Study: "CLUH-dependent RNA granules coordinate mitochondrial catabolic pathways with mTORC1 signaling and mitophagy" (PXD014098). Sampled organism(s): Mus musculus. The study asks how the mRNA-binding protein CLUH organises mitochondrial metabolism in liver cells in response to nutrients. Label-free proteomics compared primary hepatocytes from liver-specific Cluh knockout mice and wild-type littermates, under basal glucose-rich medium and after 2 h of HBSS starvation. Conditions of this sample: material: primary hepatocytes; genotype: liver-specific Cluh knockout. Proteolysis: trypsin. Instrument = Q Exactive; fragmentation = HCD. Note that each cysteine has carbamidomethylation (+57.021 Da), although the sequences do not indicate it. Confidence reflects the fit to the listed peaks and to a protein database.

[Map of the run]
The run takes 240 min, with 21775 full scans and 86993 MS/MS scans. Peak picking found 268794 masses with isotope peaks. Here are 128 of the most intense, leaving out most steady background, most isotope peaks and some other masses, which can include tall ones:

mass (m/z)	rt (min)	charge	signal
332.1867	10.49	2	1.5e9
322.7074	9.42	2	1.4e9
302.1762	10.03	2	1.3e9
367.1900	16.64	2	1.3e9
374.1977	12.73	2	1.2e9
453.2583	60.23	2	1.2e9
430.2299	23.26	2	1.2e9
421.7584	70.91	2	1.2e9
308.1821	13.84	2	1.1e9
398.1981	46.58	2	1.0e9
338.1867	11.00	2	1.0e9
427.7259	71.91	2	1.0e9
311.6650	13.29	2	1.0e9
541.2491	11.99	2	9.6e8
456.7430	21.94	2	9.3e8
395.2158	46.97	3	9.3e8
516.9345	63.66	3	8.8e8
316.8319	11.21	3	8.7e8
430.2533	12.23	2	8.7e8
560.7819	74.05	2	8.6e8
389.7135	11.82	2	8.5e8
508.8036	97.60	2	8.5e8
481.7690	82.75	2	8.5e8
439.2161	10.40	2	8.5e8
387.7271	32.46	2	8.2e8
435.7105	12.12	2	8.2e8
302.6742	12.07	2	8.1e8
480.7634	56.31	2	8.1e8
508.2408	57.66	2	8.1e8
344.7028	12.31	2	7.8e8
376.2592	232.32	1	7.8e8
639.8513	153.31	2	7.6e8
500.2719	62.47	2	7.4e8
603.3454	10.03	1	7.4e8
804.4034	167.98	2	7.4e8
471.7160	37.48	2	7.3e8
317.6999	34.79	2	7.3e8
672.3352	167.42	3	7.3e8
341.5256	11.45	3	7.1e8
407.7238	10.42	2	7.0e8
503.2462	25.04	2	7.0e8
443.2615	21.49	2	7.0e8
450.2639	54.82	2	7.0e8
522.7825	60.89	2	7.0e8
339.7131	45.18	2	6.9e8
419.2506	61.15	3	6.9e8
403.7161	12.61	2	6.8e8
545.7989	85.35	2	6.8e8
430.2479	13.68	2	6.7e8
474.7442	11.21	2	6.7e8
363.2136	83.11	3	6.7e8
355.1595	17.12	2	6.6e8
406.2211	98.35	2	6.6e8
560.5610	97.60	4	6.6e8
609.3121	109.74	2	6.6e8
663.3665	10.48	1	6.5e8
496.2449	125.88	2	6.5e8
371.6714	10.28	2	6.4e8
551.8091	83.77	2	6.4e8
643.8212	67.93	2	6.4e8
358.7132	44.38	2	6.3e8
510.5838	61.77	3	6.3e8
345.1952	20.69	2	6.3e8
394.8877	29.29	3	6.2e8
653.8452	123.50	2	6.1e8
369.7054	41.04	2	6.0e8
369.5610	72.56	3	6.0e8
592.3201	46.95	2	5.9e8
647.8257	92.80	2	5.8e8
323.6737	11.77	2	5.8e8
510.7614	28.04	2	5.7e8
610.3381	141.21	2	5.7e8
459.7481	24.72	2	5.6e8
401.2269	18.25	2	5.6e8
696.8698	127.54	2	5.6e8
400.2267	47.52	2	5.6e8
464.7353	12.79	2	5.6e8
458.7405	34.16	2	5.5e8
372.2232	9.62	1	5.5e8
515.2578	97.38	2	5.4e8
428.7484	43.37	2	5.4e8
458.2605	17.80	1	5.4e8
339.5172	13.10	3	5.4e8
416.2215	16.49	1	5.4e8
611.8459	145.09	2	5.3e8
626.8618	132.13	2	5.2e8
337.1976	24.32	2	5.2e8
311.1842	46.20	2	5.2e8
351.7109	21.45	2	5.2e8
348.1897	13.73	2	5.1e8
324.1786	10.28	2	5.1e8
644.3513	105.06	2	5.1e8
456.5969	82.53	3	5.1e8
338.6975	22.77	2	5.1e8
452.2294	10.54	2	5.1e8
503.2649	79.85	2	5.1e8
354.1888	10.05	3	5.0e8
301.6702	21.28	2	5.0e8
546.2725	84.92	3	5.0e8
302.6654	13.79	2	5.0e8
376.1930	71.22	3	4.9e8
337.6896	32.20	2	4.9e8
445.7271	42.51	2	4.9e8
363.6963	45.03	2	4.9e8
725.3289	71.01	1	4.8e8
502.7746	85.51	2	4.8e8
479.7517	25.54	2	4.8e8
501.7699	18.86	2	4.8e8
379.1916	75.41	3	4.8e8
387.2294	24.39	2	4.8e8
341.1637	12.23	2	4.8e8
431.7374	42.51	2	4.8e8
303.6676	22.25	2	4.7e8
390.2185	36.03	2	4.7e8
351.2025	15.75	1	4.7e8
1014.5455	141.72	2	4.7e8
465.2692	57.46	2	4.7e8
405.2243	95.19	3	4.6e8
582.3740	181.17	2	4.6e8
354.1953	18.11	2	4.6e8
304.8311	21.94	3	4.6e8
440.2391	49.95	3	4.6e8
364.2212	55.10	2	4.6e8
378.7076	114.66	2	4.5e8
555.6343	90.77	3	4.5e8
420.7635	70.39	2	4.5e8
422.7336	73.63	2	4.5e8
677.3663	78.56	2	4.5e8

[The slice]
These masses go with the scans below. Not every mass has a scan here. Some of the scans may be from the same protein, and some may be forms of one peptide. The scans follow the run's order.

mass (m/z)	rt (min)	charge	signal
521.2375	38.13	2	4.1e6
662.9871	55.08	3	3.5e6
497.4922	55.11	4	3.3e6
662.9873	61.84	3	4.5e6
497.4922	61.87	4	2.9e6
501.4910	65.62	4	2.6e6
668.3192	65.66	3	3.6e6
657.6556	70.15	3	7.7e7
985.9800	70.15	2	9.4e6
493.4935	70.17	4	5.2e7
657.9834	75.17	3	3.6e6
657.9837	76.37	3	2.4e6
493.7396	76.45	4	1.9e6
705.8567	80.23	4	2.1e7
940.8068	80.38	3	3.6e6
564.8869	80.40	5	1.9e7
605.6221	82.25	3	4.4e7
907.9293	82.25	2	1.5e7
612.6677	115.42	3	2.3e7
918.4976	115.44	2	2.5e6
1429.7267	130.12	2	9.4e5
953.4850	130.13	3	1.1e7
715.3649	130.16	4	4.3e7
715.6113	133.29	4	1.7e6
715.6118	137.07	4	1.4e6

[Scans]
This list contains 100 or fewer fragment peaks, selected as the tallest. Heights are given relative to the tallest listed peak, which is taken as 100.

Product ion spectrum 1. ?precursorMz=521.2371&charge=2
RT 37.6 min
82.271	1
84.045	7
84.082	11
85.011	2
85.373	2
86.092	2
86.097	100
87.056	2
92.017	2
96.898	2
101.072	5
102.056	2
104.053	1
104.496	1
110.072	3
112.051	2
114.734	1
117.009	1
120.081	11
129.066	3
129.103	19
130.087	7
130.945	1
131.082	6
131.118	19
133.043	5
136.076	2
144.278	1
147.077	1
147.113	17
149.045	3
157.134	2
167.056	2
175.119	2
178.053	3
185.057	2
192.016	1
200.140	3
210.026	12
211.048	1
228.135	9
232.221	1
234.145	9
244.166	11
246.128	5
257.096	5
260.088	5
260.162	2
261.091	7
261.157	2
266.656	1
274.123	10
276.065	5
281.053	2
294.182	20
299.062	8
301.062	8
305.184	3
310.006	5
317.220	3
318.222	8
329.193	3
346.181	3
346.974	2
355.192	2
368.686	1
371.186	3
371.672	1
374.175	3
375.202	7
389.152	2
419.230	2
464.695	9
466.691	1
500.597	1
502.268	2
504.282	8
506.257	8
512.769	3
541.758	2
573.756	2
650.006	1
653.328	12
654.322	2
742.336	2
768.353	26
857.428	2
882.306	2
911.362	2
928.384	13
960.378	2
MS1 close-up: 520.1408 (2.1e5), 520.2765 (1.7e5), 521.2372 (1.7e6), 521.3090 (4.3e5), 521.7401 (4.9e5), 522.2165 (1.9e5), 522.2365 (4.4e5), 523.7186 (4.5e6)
Assignments: 147.113 y1; 234.145 y2; 305.184 y3; 419.230 y4; 506.257 y5; 653.328 y6; 768.353 y7; 928.384 y8; 464.695 y8++; 274.123 b2; 389.152 b3; 129.103 y1-H2O; 130.087 y1-NH3; 911.362 y8-NH3; 246.128 a2; 276.065 int CD; 84.082 K-NH3 immonium; 86.097 L/I immonium; 87.056 N immonium; 120.081 F immonium; 133.043 C(cam) immonium
Proposed peptide: ICDFSNASK (0.99)

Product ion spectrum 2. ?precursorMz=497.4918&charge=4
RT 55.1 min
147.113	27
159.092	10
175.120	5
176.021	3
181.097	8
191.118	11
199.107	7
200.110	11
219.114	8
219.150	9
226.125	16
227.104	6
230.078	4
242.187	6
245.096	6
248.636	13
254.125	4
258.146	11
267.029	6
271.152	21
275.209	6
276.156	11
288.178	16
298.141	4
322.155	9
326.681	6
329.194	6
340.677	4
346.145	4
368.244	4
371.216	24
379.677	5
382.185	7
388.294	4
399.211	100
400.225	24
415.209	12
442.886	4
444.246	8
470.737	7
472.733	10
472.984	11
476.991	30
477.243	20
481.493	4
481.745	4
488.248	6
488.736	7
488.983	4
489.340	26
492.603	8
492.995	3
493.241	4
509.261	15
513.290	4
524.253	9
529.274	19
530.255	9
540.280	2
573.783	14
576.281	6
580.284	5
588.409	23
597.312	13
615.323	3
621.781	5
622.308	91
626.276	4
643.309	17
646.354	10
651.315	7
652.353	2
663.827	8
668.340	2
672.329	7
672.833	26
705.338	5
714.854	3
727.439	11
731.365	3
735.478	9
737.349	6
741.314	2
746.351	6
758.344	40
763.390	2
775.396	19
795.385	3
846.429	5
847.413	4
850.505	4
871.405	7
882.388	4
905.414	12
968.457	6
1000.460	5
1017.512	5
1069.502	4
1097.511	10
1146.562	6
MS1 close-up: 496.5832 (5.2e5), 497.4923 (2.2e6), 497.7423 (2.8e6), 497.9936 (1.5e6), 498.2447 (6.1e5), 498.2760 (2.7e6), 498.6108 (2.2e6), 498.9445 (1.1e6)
Assignments: 147.113 y1; 276.156 y2; 576.281 y4; 847.413 y6; 1017.512 y8; 509.261 y8++; 1146.562 y9; 573.783 y9++; 622.308 y10++; 415.209 y10+++; 672.833 y11++; 746.351 y12++; 530.255 y13+++; 271.152 b2; 399.211 b3; 200.110 b3++; 248.636 b4++; 322.155 b5++; 258.146 y2-H2O; 663.827 y11-H2O++; 737.349 y12-H2O++; 254.125 b2-NH3; 382.185 b3-NH3; 626.276 b5-NH3; 371.216 a3; 481.493 p-CH4SO++++; 492.995 p-H2O++++; 493.241 p-NH3++++; 181.097 int TP-H2O; 199.107 int TP; 227.104 int PE; 230.078 int DN; 245.096 int PM(+15.99); 298.141 int PEA; 346.145 int PM(+15.99)T; 668.340 int PEAVRD; 159.092 W immonium; 481.745 p-CH4SO++++ M+1
Proposed peptide: RNQPM(+15.99)TPEAVRDNWEK (0.99)
Likely interfering peptide: RTAAENDFVTLKK, charge 3, m/z 498.28; its peaks: 275.209 y2; 329.194 b3; 388.294 y3; 489.340 y4; 529.274 b5; 588.409 y5; 735.478 y6; 758.344 b7; 850.505 y7; 905.414 b8

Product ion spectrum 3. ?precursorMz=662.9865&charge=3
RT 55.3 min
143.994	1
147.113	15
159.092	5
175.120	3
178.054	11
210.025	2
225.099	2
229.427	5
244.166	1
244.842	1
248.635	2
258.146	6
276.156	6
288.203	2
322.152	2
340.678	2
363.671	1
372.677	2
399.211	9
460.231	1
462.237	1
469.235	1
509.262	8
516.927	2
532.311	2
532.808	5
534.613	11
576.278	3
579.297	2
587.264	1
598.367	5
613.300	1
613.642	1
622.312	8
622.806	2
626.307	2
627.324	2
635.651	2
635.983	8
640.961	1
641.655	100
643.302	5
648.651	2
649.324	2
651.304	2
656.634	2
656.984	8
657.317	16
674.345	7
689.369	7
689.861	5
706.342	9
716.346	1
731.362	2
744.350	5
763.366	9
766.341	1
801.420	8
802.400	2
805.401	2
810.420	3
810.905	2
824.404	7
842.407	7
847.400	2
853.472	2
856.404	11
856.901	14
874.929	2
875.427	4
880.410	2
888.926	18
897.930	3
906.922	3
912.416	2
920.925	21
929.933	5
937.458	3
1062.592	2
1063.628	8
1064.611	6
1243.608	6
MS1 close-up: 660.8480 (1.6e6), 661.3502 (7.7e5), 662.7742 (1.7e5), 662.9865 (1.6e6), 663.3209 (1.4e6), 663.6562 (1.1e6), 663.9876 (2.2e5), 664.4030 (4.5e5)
Same neutral mass as scan 2, at another charge and at about the same time. Shared peaks include that scan's b4++, b5++, y1, y2, y4, y6, y8++ and y10++.
Assignments: 147.113 y1; 276.156 y2; 462.237 y3; 576.278 y4; 847.400 y6; 509.262 y8++; 1243.608 y10; 622.312 y10++; 399.211 b3; 248.635 b4++; 643.302 b5; 322.152 b5++; 744.350 b6; 372.677 b6++; 706.342 b12++; 763.366 b13++; 856.404 b14++; 920.925 b15++; 258.146 y2-H2O; 613.300 y10-H2O++; 906.922 y15-H2O++; 579.297 b5-CH4SO; 363.671 b6-H2O++; 912.416 b15-NH3++; 641.655 p-CH4SO+++; 656.984 p-H2O+++; 657.317 p-NH3+++; 159.092 W immonium; 856.901 b14++ M+1
Proposed peptide: RNQPM(+15.99)TPEAVRDNWEK (0.99)

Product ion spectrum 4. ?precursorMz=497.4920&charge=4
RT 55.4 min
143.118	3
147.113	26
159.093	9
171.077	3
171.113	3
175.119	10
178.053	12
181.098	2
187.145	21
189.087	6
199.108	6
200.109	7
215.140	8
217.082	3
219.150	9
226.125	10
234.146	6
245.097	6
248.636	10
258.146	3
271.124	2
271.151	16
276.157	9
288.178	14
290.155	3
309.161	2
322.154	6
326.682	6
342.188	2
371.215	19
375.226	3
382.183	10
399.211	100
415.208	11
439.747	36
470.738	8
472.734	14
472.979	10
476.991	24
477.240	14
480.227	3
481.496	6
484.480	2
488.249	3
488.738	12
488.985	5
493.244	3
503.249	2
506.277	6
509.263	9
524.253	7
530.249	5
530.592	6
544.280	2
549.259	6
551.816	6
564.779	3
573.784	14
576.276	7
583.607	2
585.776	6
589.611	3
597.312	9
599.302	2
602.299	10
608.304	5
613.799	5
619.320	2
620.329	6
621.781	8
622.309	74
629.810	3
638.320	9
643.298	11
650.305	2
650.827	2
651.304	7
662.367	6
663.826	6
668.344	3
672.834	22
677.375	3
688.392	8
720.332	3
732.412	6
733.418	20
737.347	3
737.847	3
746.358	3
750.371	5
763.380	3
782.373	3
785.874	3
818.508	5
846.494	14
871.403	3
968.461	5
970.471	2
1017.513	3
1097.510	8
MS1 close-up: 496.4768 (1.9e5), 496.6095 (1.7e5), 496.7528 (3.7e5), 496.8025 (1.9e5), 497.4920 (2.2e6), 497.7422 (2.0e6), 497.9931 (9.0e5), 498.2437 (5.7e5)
The same precursor as scan 2 and at about the same time. Shared peaks include that scan's y8, y8++, y9++, y10++, y10+++, y11++, y12++ and y13+++.
Assignments: 147.113 y1; 276.157 y2; 576.276 y4; 1017.513 y8; 509.263 y8++; 573.784 y9++; 622.309 y10++; 415.208 y10+++; 672.834 y11++; 746.358 y12++; 530.249 y13+++; 271.151 b2; 399.211 b3; 200.109 b3++; 248.636 b4++; 643.298 b5; 322.154 b5++; 258.146 y2-H2O; 564.779 y9-H2O++; 613.799 y10-NH3++; 663.826 y11-H2O++; 737.347 y12-H2O++; 785.874 y13-H2O++; 382.183 b3-NH3; 371.215 a3; 481.496 p-CH4SO++++; 143.118 int AV-CO; 171.113 int AV; 181.098 int TP-H2O; 199.108 int TP; 245.097 int PM(+15.99); 159.093 W immonium; 737.847 y12-H2O++ M+1
Proposed peptide: RNQPM(+15.99)TPEAVRDNWEK (0.99)

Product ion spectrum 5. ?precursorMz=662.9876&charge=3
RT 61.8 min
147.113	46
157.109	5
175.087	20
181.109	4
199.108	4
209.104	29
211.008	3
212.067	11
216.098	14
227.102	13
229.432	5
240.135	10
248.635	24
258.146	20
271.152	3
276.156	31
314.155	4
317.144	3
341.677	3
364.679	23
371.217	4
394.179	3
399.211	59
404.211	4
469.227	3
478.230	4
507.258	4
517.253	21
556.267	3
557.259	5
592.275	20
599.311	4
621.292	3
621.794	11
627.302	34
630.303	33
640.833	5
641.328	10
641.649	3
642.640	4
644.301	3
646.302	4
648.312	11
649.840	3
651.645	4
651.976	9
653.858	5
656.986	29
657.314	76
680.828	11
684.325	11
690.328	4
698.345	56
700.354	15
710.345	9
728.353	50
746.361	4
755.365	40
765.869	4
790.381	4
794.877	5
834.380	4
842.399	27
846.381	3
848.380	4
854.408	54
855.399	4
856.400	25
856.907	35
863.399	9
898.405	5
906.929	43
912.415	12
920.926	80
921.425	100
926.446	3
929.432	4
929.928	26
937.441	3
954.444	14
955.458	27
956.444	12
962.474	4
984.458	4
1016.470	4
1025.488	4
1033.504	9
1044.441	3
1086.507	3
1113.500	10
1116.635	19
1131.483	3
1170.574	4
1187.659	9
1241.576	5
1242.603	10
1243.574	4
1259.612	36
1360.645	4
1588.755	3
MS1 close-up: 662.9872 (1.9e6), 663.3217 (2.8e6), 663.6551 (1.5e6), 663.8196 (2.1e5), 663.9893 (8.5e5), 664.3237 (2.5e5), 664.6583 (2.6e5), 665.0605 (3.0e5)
The same neutral mass as scan 4, in a different charge state, but 6 min later. A modification may sit on another residue here, which would move the fragments between the two sites. Recurring here: that scan's b2, b3, b4++, y1, y2 and y12++.
Assignments: 147.113 y1; 276.156 y2; 478.230 y3; 592.275 y4; 863.399 y6; 962.474 y7; 1033.504 y8; 517.253 y8++; 1259.612 y10; 630.303 y10++; 1360.645 y11; 680.828 y11++; 746.361 y12++; 1588.755 y13; 794.877 y13++; 271.152 b2; 399.211 b3; 248.635 b4++; 627.302 b5; 314.155 b5++; 728.353 b6; 364.679 b6++; 954.444 b8; 1025.488 b9; 640.833 b11++; 698.345 b12++; 755.365 b13++; 856.400 b14++; 920.926 b15++; 258.146 y2-H2O; 846.381 y6-NH3; 1016.470 y8-NH3; 1241.576 y10-H2O; 621.292 y10-H2O++; 621.794 y10-NH3++; 906.929 y15-H2O++; 710.345 b6-H2O; 912.415 b15-NH3++; 371.217 a3; 599.311 a5; 700.354 a6; 656.986 p-H2O+++; 657.314 p-NH3+++; 199.108 int TP; 227.102 int PE; 856.907 b14++ M+1; 921.425 b15++ M+1
Proposed peptide: RNQPMTPEAVRDNW(+15.99)EK (0.90)

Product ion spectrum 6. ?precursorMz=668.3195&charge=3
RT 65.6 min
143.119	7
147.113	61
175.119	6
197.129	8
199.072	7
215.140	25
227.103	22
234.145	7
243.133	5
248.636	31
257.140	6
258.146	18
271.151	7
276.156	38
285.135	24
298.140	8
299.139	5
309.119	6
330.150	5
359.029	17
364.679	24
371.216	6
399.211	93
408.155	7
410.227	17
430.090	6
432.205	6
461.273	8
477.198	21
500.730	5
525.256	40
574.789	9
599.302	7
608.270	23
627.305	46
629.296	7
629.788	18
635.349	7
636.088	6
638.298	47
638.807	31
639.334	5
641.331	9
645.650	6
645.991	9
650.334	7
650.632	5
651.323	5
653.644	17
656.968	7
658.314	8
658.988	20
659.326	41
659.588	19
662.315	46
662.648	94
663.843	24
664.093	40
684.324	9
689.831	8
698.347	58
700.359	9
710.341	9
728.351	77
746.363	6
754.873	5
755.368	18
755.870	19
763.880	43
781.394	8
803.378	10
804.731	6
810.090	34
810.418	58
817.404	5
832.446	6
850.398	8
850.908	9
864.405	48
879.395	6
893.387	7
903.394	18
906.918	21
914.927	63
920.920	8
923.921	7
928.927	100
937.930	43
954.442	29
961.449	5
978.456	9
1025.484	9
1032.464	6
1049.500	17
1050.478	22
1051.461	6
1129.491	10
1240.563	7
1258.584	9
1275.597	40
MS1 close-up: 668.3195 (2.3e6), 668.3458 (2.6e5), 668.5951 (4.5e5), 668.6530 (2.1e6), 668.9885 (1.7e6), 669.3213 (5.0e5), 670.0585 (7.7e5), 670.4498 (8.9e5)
Compared with scan 5, the neutral mass is about 16.00 Da heavier. Shared peaks include scan 5's b6, b6++, b8, b9, b12++, b13++, y1 and y2. Shifted by that mass, divided by the ion's charge: that scan's b14++ to 864.405, b15++ to 928.927, y4 to 608.270, y6 to 879.395, y7 to 978.456.
Assignments: 147.113 y1; 276.156 y2; 608.270 y4; 879.395 y6; 978.456 y7; 1049.500 y8; 525.256 y8++; 1275.597 y10; 638.298 y10++; 923.921 y15++; 271.151 b2; 399.211 b3; 248.636 b4++; 627.305 b5; 728.351 b6; 364.679 b6++; 954.442 b8; 1025.484 b9; 698.347 b12++; 755.368 b13++; 864.405 b14++; 928.927 b15++; 258.146 y2-H2O; 477.198 y3-NH3; 961.449 y7-NH3; 1032.464 y8-NH3; 1258.584 y10-NH3; 629.296 y10-H2O++; 629.788 y10-NH3++; 914.927 y15-H2O++; 710.341 b6-H2O; 689.831 b12-NH3++; 746.363 b13-H2O++; 371.216 a3; 700.359 a6; 662.315 p-H2O+++; 662.648 p-NH3+++; 227.103 int PE; 298.140 int PEA; 330.150 int PMT; 755.870 b13++ M+1
Proposed peptide: RNQPMTPEAVRDNW(+31.99)EK (0.90)

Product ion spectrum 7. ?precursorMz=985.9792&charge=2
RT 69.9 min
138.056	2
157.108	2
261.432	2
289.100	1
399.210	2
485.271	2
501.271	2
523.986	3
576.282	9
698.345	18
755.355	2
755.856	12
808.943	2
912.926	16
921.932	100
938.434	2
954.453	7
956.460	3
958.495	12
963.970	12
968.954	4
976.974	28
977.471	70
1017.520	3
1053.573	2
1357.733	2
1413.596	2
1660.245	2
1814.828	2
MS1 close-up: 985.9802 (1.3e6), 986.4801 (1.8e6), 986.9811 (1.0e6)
Compared with scan 3, the neutral mass is about 15.99 Da lighter. Recurring here: that scan's b3 and y4. Shifted by that mass, divided by the ion's charge: that scan's b12++ to 698.345, b13++ to 755.355, b15++ to 912.926.
Assignments: 576.282 y4; 1017.520 y8; 1814.828 y15; 399.210 b3; 954.453 b8; 698.345 b12++; 755.355 b13++; 912.926 b15++; 976.974 p-H2O++; 977.471 p-NH3++
Proposed peptide: RNQPMTPEAVRDNWEK (0.90)

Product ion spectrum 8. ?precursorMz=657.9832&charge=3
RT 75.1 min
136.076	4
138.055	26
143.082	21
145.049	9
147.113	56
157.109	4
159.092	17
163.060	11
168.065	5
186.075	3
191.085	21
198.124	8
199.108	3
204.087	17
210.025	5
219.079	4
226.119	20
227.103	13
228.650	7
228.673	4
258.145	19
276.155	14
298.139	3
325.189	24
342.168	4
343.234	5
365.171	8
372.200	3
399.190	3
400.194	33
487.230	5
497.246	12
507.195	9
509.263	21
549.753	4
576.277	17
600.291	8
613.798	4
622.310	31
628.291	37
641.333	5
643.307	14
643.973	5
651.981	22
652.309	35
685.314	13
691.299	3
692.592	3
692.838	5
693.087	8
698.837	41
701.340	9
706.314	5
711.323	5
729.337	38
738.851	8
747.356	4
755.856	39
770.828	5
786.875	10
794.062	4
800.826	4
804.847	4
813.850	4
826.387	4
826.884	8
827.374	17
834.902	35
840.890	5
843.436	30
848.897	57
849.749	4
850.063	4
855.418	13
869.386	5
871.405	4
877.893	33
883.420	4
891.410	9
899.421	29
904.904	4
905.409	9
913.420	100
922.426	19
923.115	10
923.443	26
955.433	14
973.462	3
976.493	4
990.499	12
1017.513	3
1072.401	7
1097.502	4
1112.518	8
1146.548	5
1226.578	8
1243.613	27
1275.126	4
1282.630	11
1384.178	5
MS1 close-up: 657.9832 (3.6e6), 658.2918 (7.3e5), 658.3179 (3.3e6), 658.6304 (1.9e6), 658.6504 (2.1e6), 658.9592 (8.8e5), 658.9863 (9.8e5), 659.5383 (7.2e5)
Against scan 7, this peptide measures about 0.98 Da heavier. Recurring here: scan 7's y4 and y8. Shifted by that mass, divided by the ion's charge: that scan's b3 to 400.194, b8 to 955.433, b12++ to 698.837, b13++ to 755.856, b15++ to 913.420.
Assignments: 147.113 y1; 276.155 y2; 576.277 y4; 691.299 y5; 1017.513 y8; 509.263 y8++; 1146.548 y9; 1243.613 y10; 622.310 y10++; 786.875 y13++; 400.194 b3; 497.246 b4; 628.291 b5; 729.337 b6; 365.171 b6++; 826.387 b7; 955.433 b8; 641.333 b11++; 698.837 b12++; 755.856 b13++; 848.897 b14++; 913.420 b15++; 258.145 y2-H2O; 1226.578 y10-NH3; 613.798 y10-NH3++; 899.421 y15-H2O++; 711.323 b6-H2O; 747.356 b13-NH3++; 904.904 b15-NH3++; 372.200 a3; 600.291 a5; 701.340 a6; 651.981 p-H2O+++; 652.309 p-NH3+++; 199.108 int TP; 227.103 int Q(+0.98)P; 298.139 int PEA; 399.190 int TPEA; 159.092 W immonium; 905.409 b15-NH3++ M+1
Proposed peptide: RNQ(+0.98)PMTPEAVRDNWEK (0.50); else RN(+0.98)QPMTPEAVRDNWEK (0.50)

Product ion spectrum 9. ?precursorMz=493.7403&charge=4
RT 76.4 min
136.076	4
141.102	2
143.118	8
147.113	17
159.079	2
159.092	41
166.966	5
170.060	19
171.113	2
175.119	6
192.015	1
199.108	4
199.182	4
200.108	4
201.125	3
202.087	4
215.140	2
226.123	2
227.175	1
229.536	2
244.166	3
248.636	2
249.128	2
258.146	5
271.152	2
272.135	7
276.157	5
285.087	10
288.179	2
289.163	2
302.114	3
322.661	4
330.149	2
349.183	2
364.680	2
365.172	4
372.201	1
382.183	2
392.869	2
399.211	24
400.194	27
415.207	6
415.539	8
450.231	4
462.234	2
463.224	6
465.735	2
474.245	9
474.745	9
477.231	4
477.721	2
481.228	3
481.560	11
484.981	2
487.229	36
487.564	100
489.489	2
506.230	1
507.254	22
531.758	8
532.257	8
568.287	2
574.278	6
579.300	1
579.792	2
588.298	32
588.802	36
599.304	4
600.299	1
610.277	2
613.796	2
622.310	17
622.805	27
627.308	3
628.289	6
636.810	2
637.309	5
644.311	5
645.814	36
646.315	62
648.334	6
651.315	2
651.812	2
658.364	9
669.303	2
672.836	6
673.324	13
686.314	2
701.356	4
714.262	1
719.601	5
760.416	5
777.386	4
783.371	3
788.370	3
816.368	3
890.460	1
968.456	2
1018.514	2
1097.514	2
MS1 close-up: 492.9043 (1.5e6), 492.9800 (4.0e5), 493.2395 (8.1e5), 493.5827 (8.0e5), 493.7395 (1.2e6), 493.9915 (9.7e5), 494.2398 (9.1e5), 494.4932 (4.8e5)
Against scan 3, this peptide measures about 15.01 Da lighter. Recurring here: that scan's b3, b4++, y1, y2 and y3.
Assignments: 147.113 y1; 276.157 y2; 462.234 y3; 1018.514 y8; 574.278 y9++; 622.805 y10++; 415.539 y10+++; 673.324 y11++; 271.152 b2; 399.211 b3; 200.108 b3++; 248.636 b4++; 627.308 b5; 364.680 b6++; 477.721 b8++; 258.146 y2-H2O; 613.796 y10-H2O++; 382.183 b3-NH3; 610.277 b5-NH3; 489.489 p-NH3++++; 330.149 int PMT; 159.092 W immonium
Proposed peptide: RNQPMTPEAVRDN(+0.98)WEK (0.85); else another sequence or form (0.15)

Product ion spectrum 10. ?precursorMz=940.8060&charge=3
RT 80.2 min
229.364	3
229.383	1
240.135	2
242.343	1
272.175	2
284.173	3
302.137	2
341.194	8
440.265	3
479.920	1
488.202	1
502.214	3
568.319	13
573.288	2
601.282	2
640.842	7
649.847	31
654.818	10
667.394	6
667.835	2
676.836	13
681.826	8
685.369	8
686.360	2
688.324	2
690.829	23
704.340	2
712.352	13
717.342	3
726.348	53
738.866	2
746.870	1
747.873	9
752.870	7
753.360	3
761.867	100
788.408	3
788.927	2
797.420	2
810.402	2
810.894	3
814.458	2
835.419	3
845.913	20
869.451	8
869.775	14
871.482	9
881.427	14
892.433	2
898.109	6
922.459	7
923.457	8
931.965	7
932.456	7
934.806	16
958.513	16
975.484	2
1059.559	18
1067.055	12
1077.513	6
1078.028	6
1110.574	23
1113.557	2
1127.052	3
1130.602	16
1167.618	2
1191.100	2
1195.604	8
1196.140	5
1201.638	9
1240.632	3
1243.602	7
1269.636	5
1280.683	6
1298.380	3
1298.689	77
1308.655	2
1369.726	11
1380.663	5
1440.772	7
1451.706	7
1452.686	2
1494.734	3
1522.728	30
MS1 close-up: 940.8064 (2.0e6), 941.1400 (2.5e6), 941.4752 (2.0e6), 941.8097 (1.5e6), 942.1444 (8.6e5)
Assignments: 284.173 y2; 341.194 y3; 440.265 y4; 568.319 y6; 667.394 y7; 814.458 y8; 871.482 y9; 958.513 y10; 1059.559 y11; 1130.602 y12; 1201.638 y13; 1298.689 y14; 649.847 y14++; 1369.726 y15; 685.369 y15++; 1440.772 y16; 1067.055 y22++; 1110.574 y23++; 1195.604 y25++; 302.137 b3; 488.202 b5; 601.282 b6; 688.324 b7; 1243.602 b12; 1380.663 b13; 690.829 b13++; 1451.706 b14; 726.348 b14++; 1522.728 b15; 761.867 b15++; 810.402 b16++; 845.913 b17++; 881.427 b18++; 931.965 b19++; 975.484 b20++; 1077.513 b22++; 1127.052 b23++; 1191.100 b25++; 1240.632 b26++; 797.420 y8-NH3; 1113.557 y12-NH3; 1280.683 y14-H2O; 640.842 y14-H2O++; 681.826 b13-H2O++; 717.342 b14-H2O++; 752.870 b15-H2O++; 753.360 b15-NH3++; 923.457 b19-NH3++; 573.288 a6; 1494.734 a15; 934.806 p-H2O+++; 240.135 int AAP
Proposed peptide: VDSEGISPNRTSHAAPAATSGFVGAVGHK (0.99)

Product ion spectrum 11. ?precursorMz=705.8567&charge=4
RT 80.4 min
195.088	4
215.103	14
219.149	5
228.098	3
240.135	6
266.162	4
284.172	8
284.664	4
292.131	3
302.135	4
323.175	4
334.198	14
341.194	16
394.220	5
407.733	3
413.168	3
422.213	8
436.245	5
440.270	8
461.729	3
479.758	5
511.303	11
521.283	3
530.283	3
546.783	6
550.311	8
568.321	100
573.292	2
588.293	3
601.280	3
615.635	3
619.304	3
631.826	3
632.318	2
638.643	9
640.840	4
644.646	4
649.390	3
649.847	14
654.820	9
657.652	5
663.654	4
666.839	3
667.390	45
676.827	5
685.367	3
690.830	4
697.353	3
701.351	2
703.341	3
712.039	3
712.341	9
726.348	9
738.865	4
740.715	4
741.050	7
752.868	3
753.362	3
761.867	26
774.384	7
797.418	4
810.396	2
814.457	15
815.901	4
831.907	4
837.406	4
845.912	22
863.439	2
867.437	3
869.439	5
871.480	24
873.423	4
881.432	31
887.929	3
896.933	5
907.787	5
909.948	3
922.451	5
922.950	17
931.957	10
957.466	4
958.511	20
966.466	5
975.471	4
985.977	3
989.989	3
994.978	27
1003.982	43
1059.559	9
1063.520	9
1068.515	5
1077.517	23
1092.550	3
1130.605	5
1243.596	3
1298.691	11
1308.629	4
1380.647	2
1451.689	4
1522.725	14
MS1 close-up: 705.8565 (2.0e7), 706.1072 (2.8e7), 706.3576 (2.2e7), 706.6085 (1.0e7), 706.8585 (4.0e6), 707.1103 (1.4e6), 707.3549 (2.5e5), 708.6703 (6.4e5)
Same neutral mass as scan 10, at another charge and at about the same time. Recurring here: scan 10's y8, y9, y10, y11, y12, y14, y14++ and y15++.
Assignments: 284.172 y2; 341.194 y3; 511.303 y5; 568.321 y6; 284.664 y6++; 667.390 y7; 334.198 y7++; 814.457 y8; 407.733 y8++; 871.480 y9; 436.245 y9++; 958.511 y10; 479.758 y10++; 1059.559 y11; 530.283 y11++; 1130.605 y12; 1298.691 y14; 649.847 y14++; 685.367 y15++; 740.715 y23+++; 797.418 y25+++; 869.439 y27+++; 907.787 y28+++; 215.103 b2; 302.135 b3; 601.280 b6; 1243.596 b12; 1380.647 b13; 690.830 b13++; 1451.689 b14; 726.348 b14++; 1522.725 b15; 761.867 b15++; 810.396 b16++; 845.912 b17++; 881.432 b18++; 931.957 b19++; 975.471 b20++; 1003.982 b21++; 1077.517 b22++; 266.162 y2-H2O; 521.283 y11-H2O++; 640.840 y14-H2O++; 413.168 b4-H2O; 752.868 b15-H2O++; 837.406 b17-NH3++; 922.950 b19-H2O++; 966.466 b20-H2O++; 994.978 b21-H2O++; 1068.515 b22-H2O++; 573.292 a6; 701.351 p-H2O++++; 195.088 int GH; 240.135 int AAP; 292.131 int SGF; 741.050 y23+++ M+1
Proposed peptide: VDSEGISPNRTSHAAPAATSGFVGAVGHK (0.99)

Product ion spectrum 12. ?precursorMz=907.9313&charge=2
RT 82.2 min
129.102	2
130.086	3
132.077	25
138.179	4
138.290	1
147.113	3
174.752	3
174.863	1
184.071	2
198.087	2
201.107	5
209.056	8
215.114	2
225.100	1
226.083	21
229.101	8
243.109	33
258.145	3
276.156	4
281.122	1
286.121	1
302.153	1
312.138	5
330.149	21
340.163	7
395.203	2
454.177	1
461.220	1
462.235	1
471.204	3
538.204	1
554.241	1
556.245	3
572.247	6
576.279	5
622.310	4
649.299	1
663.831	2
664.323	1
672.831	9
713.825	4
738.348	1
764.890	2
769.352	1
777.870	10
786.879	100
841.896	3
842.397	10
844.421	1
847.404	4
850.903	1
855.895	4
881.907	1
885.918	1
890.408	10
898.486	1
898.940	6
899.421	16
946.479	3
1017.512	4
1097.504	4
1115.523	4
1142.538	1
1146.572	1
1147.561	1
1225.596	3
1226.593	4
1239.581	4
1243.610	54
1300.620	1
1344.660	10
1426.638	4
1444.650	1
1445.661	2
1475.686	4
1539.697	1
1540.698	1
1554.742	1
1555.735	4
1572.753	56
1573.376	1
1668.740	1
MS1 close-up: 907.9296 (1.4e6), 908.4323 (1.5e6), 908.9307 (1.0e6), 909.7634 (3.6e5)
Compared with scan 7, the neutral mass is about 156.10 Da lighter. The peaks in common include that scan's y4 and y8. Shifted by that mass: scan 7's b3 to 243.109 (b2 here).
Assignments: 147.113 y1; 276.156 y2; 462.235 y3; 576.279 y4; 847.404 y6; 946.479 y7; 1017.512 y8; 1146.572 y9; 1243.610 y10; 622.310 y10++; 1344.660 y11; 672.831 y11++; 1475.686 y12; 738.348 y12++; 1572.753 y13; 786.879 y13++; 850.903 y14++; 243.109 b2; 340.163 b3; 471.204 b4; 572.247 b5; 1239.581 b11; 1539.697 b13; 1668.740 b14; 129.102 y1-H2O; 130.086 y1-NH3; 258.145 y2-H2O; 1225.596 y10-H2O; 1226.593 y10-NH3; 663.831 y11-H2O++; 664.323 y11-NH3++; 1554.742 y13-H2O; 1555.735 y13-NH3; 777.870 y13-H2O++; 841.896 y14-H2O++; 842.397 y14-NH3++; 225.100 b2-H2O; 226.083 b2-NH3; 454.177 b4-NH3; 554.241 b5-H2O; 215.114 a2; 898.940 p-H2O++; 899.421 p-NH3++; 201.107 int PM-CO; 229.101 int PM; 312.138 int PMT-H2O; 330.149 int PMT; 556.245 int PMTPE; 1540.698 b13 M+1
Proposed peptide: NQPMTPEAVRDNWEK (0.99)

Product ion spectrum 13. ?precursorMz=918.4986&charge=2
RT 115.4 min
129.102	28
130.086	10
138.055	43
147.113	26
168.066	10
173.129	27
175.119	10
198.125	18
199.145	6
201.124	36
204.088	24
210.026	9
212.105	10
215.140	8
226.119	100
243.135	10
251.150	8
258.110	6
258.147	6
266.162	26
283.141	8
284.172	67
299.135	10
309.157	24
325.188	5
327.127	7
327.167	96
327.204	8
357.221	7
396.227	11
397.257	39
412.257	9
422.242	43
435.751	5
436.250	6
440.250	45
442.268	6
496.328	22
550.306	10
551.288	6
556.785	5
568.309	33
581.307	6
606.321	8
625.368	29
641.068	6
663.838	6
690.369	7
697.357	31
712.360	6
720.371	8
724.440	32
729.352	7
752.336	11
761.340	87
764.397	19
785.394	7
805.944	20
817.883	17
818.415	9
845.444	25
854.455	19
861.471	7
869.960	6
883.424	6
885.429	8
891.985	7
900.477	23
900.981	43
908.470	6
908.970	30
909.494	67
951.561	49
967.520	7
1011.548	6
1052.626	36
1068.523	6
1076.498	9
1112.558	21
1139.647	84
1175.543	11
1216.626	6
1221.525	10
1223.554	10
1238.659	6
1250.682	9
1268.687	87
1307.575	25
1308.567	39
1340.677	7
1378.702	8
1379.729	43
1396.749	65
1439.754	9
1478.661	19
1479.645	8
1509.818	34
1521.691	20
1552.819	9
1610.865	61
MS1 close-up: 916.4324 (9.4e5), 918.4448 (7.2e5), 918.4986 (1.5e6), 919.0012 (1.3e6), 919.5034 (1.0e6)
Assignments: 147.113 y1; 284.172 y2; 397.257 y3; 496.328 y4; 625.368 y5; 724.440 y6; 951.561 y9; 1052.626 y10; 1139.647 y11; 1268.687 y12; 1396.749 y13; 1509.818 y14; 1610.865 y15; 805.944 y15++; 869.960 y16++; 226.119 b2; 327.167 b3; 440.250 b4; 568.309 b5; 697.357 b6; 885.429 b8; 1112.558 b11; 1340.677 b13; 1439.754 b14; 1552.819 b15; 845.444 b16++; 129.102 y1-H2O; 130.086 y1-NH3; 266.162 y2-H2O; 1250.682 y12-H2O; 1379.729 y13-NH3; 690.369 y13-NH3++; 861.471 y16-NH3++; 309.157 b3-H2O; 422.242 b4-H2O; 550.306 b5-H2O; 551.288 b5-NH3; 198.125 a2; 412.257 a4; 909.494 p-H2O++; 215.140 int TI; 251.150 int LH; 258.110 int QE; 327.204 int GGIV
Proposed peptide: PQTIQESTGGIVEVLHK (0.99)

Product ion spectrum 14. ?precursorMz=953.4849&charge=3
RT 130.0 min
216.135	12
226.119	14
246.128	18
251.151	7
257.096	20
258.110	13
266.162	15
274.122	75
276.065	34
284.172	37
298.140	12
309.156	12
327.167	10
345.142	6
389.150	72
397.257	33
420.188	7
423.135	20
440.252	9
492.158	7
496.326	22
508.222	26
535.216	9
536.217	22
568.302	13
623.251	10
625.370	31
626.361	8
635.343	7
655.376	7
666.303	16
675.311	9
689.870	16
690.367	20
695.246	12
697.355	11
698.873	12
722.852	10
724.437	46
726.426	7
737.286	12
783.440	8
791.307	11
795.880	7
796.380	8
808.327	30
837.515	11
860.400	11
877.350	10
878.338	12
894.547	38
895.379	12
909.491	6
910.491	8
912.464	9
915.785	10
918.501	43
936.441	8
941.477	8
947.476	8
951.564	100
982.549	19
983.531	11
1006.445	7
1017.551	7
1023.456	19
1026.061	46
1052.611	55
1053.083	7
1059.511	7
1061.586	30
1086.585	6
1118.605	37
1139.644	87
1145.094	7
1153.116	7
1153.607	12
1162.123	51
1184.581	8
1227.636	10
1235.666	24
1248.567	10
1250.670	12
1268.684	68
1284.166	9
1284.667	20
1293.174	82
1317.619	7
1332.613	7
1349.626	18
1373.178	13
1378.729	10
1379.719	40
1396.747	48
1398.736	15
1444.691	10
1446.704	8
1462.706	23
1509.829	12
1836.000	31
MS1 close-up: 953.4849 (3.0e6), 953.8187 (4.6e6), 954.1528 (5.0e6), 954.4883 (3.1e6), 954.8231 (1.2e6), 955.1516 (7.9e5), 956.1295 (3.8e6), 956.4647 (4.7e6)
Relative to scan 13, the neutral mass is about 1022.45 Da heavier. Shared peaks include scan 13's y5, y6, y9, y10, y11, y12, y13 and y14. Moved by the same mass: scan 13's b2 to 1248.567 (b11 here), b3 to 1349.626 (b12 here), b4 to 1462.706 (b13 here).
Assignments: 284.172 y2; 397.257 y3; 496.326 y4; 625.370 y5; 724.437 y6; 837.515 y7; 894.547 y8; 951.564 y9; 1052.611 y10; 1139.644 y11; 1268.684 y12; 1396.747 y13; 698.873 y13++; 1509.829 y14; 1836.000 y17; 918.501 y17++; 982.549 y18++; 1026.061 y19++; 1061.586 y20++; 1118.605 y21++; 1162.123 y22++; 1235.666 y23++; 1293.174 y24++; 1373.178 y25++; 915.785 y25+++; 274.122 b2; 389.150 b3; 536.217 b4; 623.251 b5; 737.286 b6; 808.327 b7; 1023.456 b9; 1248.567 b11; 1349.626 b12; 675.311 b12++; 1462.706 b13; 795.880 b14++; 860.400 b15++; 266.162 y2-H2O; 1250.670 y12-H2O; 1378.729 y13-H2O; 1379.719 y13-NH3; 689.870 y13-H2O++; 690.367 y13-NH3++; 909.491 y17-H2O++; 1017.551 y19-NH3++; 1053.083 y20-NH3++; 1153.116 y22-H2O++; 1153.607 y22-NH3++; 1284.166 y24-H2O++; 1284.667 y24-NH3++; 791.307 b7-NH3; 877.350 b8-H2O; 878.338 b8-NH3; 1006.445 b9-NH3; 1332.613 b12-NH3; 666.303 b12-H2O++; 1444.691 b13-H2O; 722.852 b13-H2O++; 1059.511 b20-NH3++; 246.128 a2; 508.222 a4; 947.476 p-H2O+++; 216.135 int SK; 226.119 int PQ; 251.151 int LH; 258.110 int QE; 276.065 int CD; 309.156 int PQT-H2O; 327.167 int PQT; 345.142 int QES; 420.188 int FSNA; 423.135 int CDF; 440.252 int PQTI; 697.355 int PQTIQE; 796.380 b14++ M+1
Proposed peptide: ICDFSNASKPQTIQESTGGIVEVLHK (0.99)

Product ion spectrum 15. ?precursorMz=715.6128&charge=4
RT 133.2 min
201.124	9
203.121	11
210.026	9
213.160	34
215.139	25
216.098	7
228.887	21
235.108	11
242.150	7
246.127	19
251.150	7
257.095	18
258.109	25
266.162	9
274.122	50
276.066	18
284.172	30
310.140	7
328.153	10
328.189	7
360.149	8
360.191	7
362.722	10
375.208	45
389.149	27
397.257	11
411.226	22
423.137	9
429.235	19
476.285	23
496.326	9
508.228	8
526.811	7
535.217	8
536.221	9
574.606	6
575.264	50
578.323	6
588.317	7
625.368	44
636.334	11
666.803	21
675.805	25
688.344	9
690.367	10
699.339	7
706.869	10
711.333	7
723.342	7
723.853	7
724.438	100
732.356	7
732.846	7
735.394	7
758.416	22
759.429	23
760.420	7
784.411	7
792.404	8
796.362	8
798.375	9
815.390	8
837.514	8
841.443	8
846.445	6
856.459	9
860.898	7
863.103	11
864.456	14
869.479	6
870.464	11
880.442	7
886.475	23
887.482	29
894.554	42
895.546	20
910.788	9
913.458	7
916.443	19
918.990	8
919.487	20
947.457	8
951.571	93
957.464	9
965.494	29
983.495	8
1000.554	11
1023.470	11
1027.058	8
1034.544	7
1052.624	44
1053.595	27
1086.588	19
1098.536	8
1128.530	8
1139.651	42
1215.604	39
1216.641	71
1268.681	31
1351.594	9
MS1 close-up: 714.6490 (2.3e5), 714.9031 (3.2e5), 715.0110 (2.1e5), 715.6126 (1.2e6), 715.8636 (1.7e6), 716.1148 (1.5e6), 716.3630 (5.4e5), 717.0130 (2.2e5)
Relative to scan 14, this peptide measures about 0.99 Da heavier. The peaks in common include scan 14's y5, y6, y7, y8, y9, y10, y11 and y12. Moved by the same mass, divided by the ion's charge: that scan's b12++ to 675.805, b15++ to 860.898, y17++ to 918.990.
Assignments: 284.172 y2; 397.257 y3; 496.326 y4; 625.368 y5; 724.438 y6; 362.722 y6++; 242.150 y6+++; 837.514 y7; 894.554 y8; 951.571 y9; 476.285 y9++; 1052.624 y10; 526.811 y10++; 1139.651 y11; 1268.681 y12; 870.464 y16++; 918.990 y17++; 274.122 b2; 389.149 b3; 536.221 b4; 1023.470 b9; 675.805 b12++; 732.356 b13++; 860.898 b15++; 266.162 y2-H2O; 690.367 y13-NH3++; 666.803 b12-H2O++; 723.342 b13-H2O++; 246.127 a2; 213.160 int IV; 215.139 int TI; 216.098 int TGG; 235.108 int FS; 251.150 int LH; 258.109 int QE; 276.066 int CD; 310.140 int PQ(+0.98)T-H2O; 328.153 int PQ(+0.98)T; 328.189 int VEV; 360.149 int SNAS; 423.137 int CDF
Proposed peptide: ICDFSNASKPQ(+0.98)TIQESTGGIVEVLHK (0.90)

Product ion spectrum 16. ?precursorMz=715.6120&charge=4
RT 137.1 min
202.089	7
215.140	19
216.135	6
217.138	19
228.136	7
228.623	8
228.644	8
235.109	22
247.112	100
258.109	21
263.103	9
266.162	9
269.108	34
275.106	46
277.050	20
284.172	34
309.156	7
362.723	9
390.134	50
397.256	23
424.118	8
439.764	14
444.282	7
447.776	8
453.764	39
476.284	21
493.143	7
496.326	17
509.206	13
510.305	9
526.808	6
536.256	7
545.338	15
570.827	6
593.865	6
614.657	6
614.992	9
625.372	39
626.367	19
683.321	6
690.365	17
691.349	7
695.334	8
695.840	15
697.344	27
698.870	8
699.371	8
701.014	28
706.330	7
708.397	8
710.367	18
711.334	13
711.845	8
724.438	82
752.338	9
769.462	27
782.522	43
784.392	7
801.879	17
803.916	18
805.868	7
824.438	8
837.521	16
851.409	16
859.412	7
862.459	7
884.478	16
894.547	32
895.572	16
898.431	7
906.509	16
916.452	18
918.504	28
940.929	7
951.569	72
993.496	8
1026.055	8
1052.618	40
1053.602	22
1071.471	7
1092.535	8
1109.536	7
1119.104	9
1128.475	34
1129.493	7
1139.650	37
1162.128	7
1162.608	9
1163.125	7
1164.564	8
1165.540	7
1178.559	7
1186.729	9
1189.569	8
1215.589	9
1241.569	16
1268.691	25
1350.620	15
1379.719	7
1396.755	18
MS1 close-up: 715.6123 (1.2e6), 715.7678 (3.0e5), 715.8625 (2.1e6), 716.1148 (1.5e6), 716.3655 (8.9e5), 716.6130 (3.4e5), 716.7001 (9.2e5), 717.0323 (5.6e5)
Assignments: no assignments
Proposed peptide: unknown

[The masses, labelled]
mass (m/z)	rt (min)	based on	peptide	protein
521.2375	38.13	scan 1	ICDFSNASK	Hsd17b4
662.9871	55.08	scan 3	RNQPM(+15.99)TPEAVRDNWEK	Hsd17b4
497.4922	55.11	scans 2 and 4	RNQPM(+15.99)TPEAVRDNWEK	Hsd17b4
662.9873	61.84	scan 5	RNQPMTPEAVRDNW(+15.99)EK	Hsd17b4
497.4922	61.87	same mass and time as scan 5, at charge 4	RNQPMTPEAVRDNW(+15.99)EK	Hsd17b4
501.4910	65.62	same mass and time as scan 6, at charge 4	RNQPMTPEAVRDNW(+31.99)EK	Hsd17b4
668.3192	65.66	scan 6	RNQPMTPEAVRDNW(+31.99)EK	Hsd17b4
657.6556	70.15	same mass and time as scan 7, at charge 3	RNQPMTPEAVRDNWEK	Hsd17b4
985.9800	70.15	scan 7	RNQPMTPEAVRDNWEK	Hsd17b4
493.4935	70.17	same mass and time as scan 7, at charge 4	RNQPMTPEAVRDNWEK	Hsd17b4
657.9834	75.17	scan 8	RNQ(+0.98)PMTPEAVRDNWEK (site uncertain)	Hsd17b4
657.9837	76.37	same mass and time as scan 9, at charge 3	RNQPMTPEAVRDN(+0.98)WEK	Hsd17b4
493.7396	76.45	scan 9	RNQPMTPEAVRDN(+0.98)WEK	Hsd17b4
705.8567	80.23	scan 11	VDSEGISPNRTSHAAPAATSGFVGAVGHK	Hsd17b4
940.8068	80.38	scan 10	VDSEGISPNRTSHAAPAATSGFVGAVGHK	Hsd17b4
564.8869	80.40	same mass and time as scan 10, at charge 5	VDSEGISPNRTSHAAPAATSGFVGAVGHK	Hsd17b4
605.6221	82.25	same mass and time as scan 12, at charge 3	NQPMTPEAVRDNWEK	Hsd17b4
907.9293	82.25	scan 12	NQPMTPEAVRDNWEK	Hsd17b4
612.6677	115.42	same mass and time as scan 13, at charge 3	PQTIQESTGGIVEVLHK	Hsd17b4
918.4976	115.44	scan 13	PQTIQESTGGIVEVLHK	Hsd17b4
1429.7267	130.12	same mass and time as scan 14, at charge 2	ICDFSNASKPQTIQESTGGIVEVLHK	Hsd17b4
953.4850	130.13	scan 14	ICDFSNASKPQTIQESTGGIVEVLHK	Hsd17b4
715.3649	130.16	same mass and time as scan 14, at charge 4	ICDFSNASKPQTIQESTGGIVEVLHK	Hsd17b4
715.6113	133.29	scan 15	ICDFSNASKPQ(+0.98)TIQESTGGIVEVLHK	Hsd17b4
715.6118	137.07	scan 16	unlabelled	-

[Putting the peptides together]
- Scans 1, 2, 3, 4, 5, 6, 7, 8, 9, 10, 11, 12, 13, 14 and 15: 6 peptides of Peroxisomal multifunctional enzyme type 2 (Hsd17b4, P51660). These scans cover residues 260-330 of its 735 residues.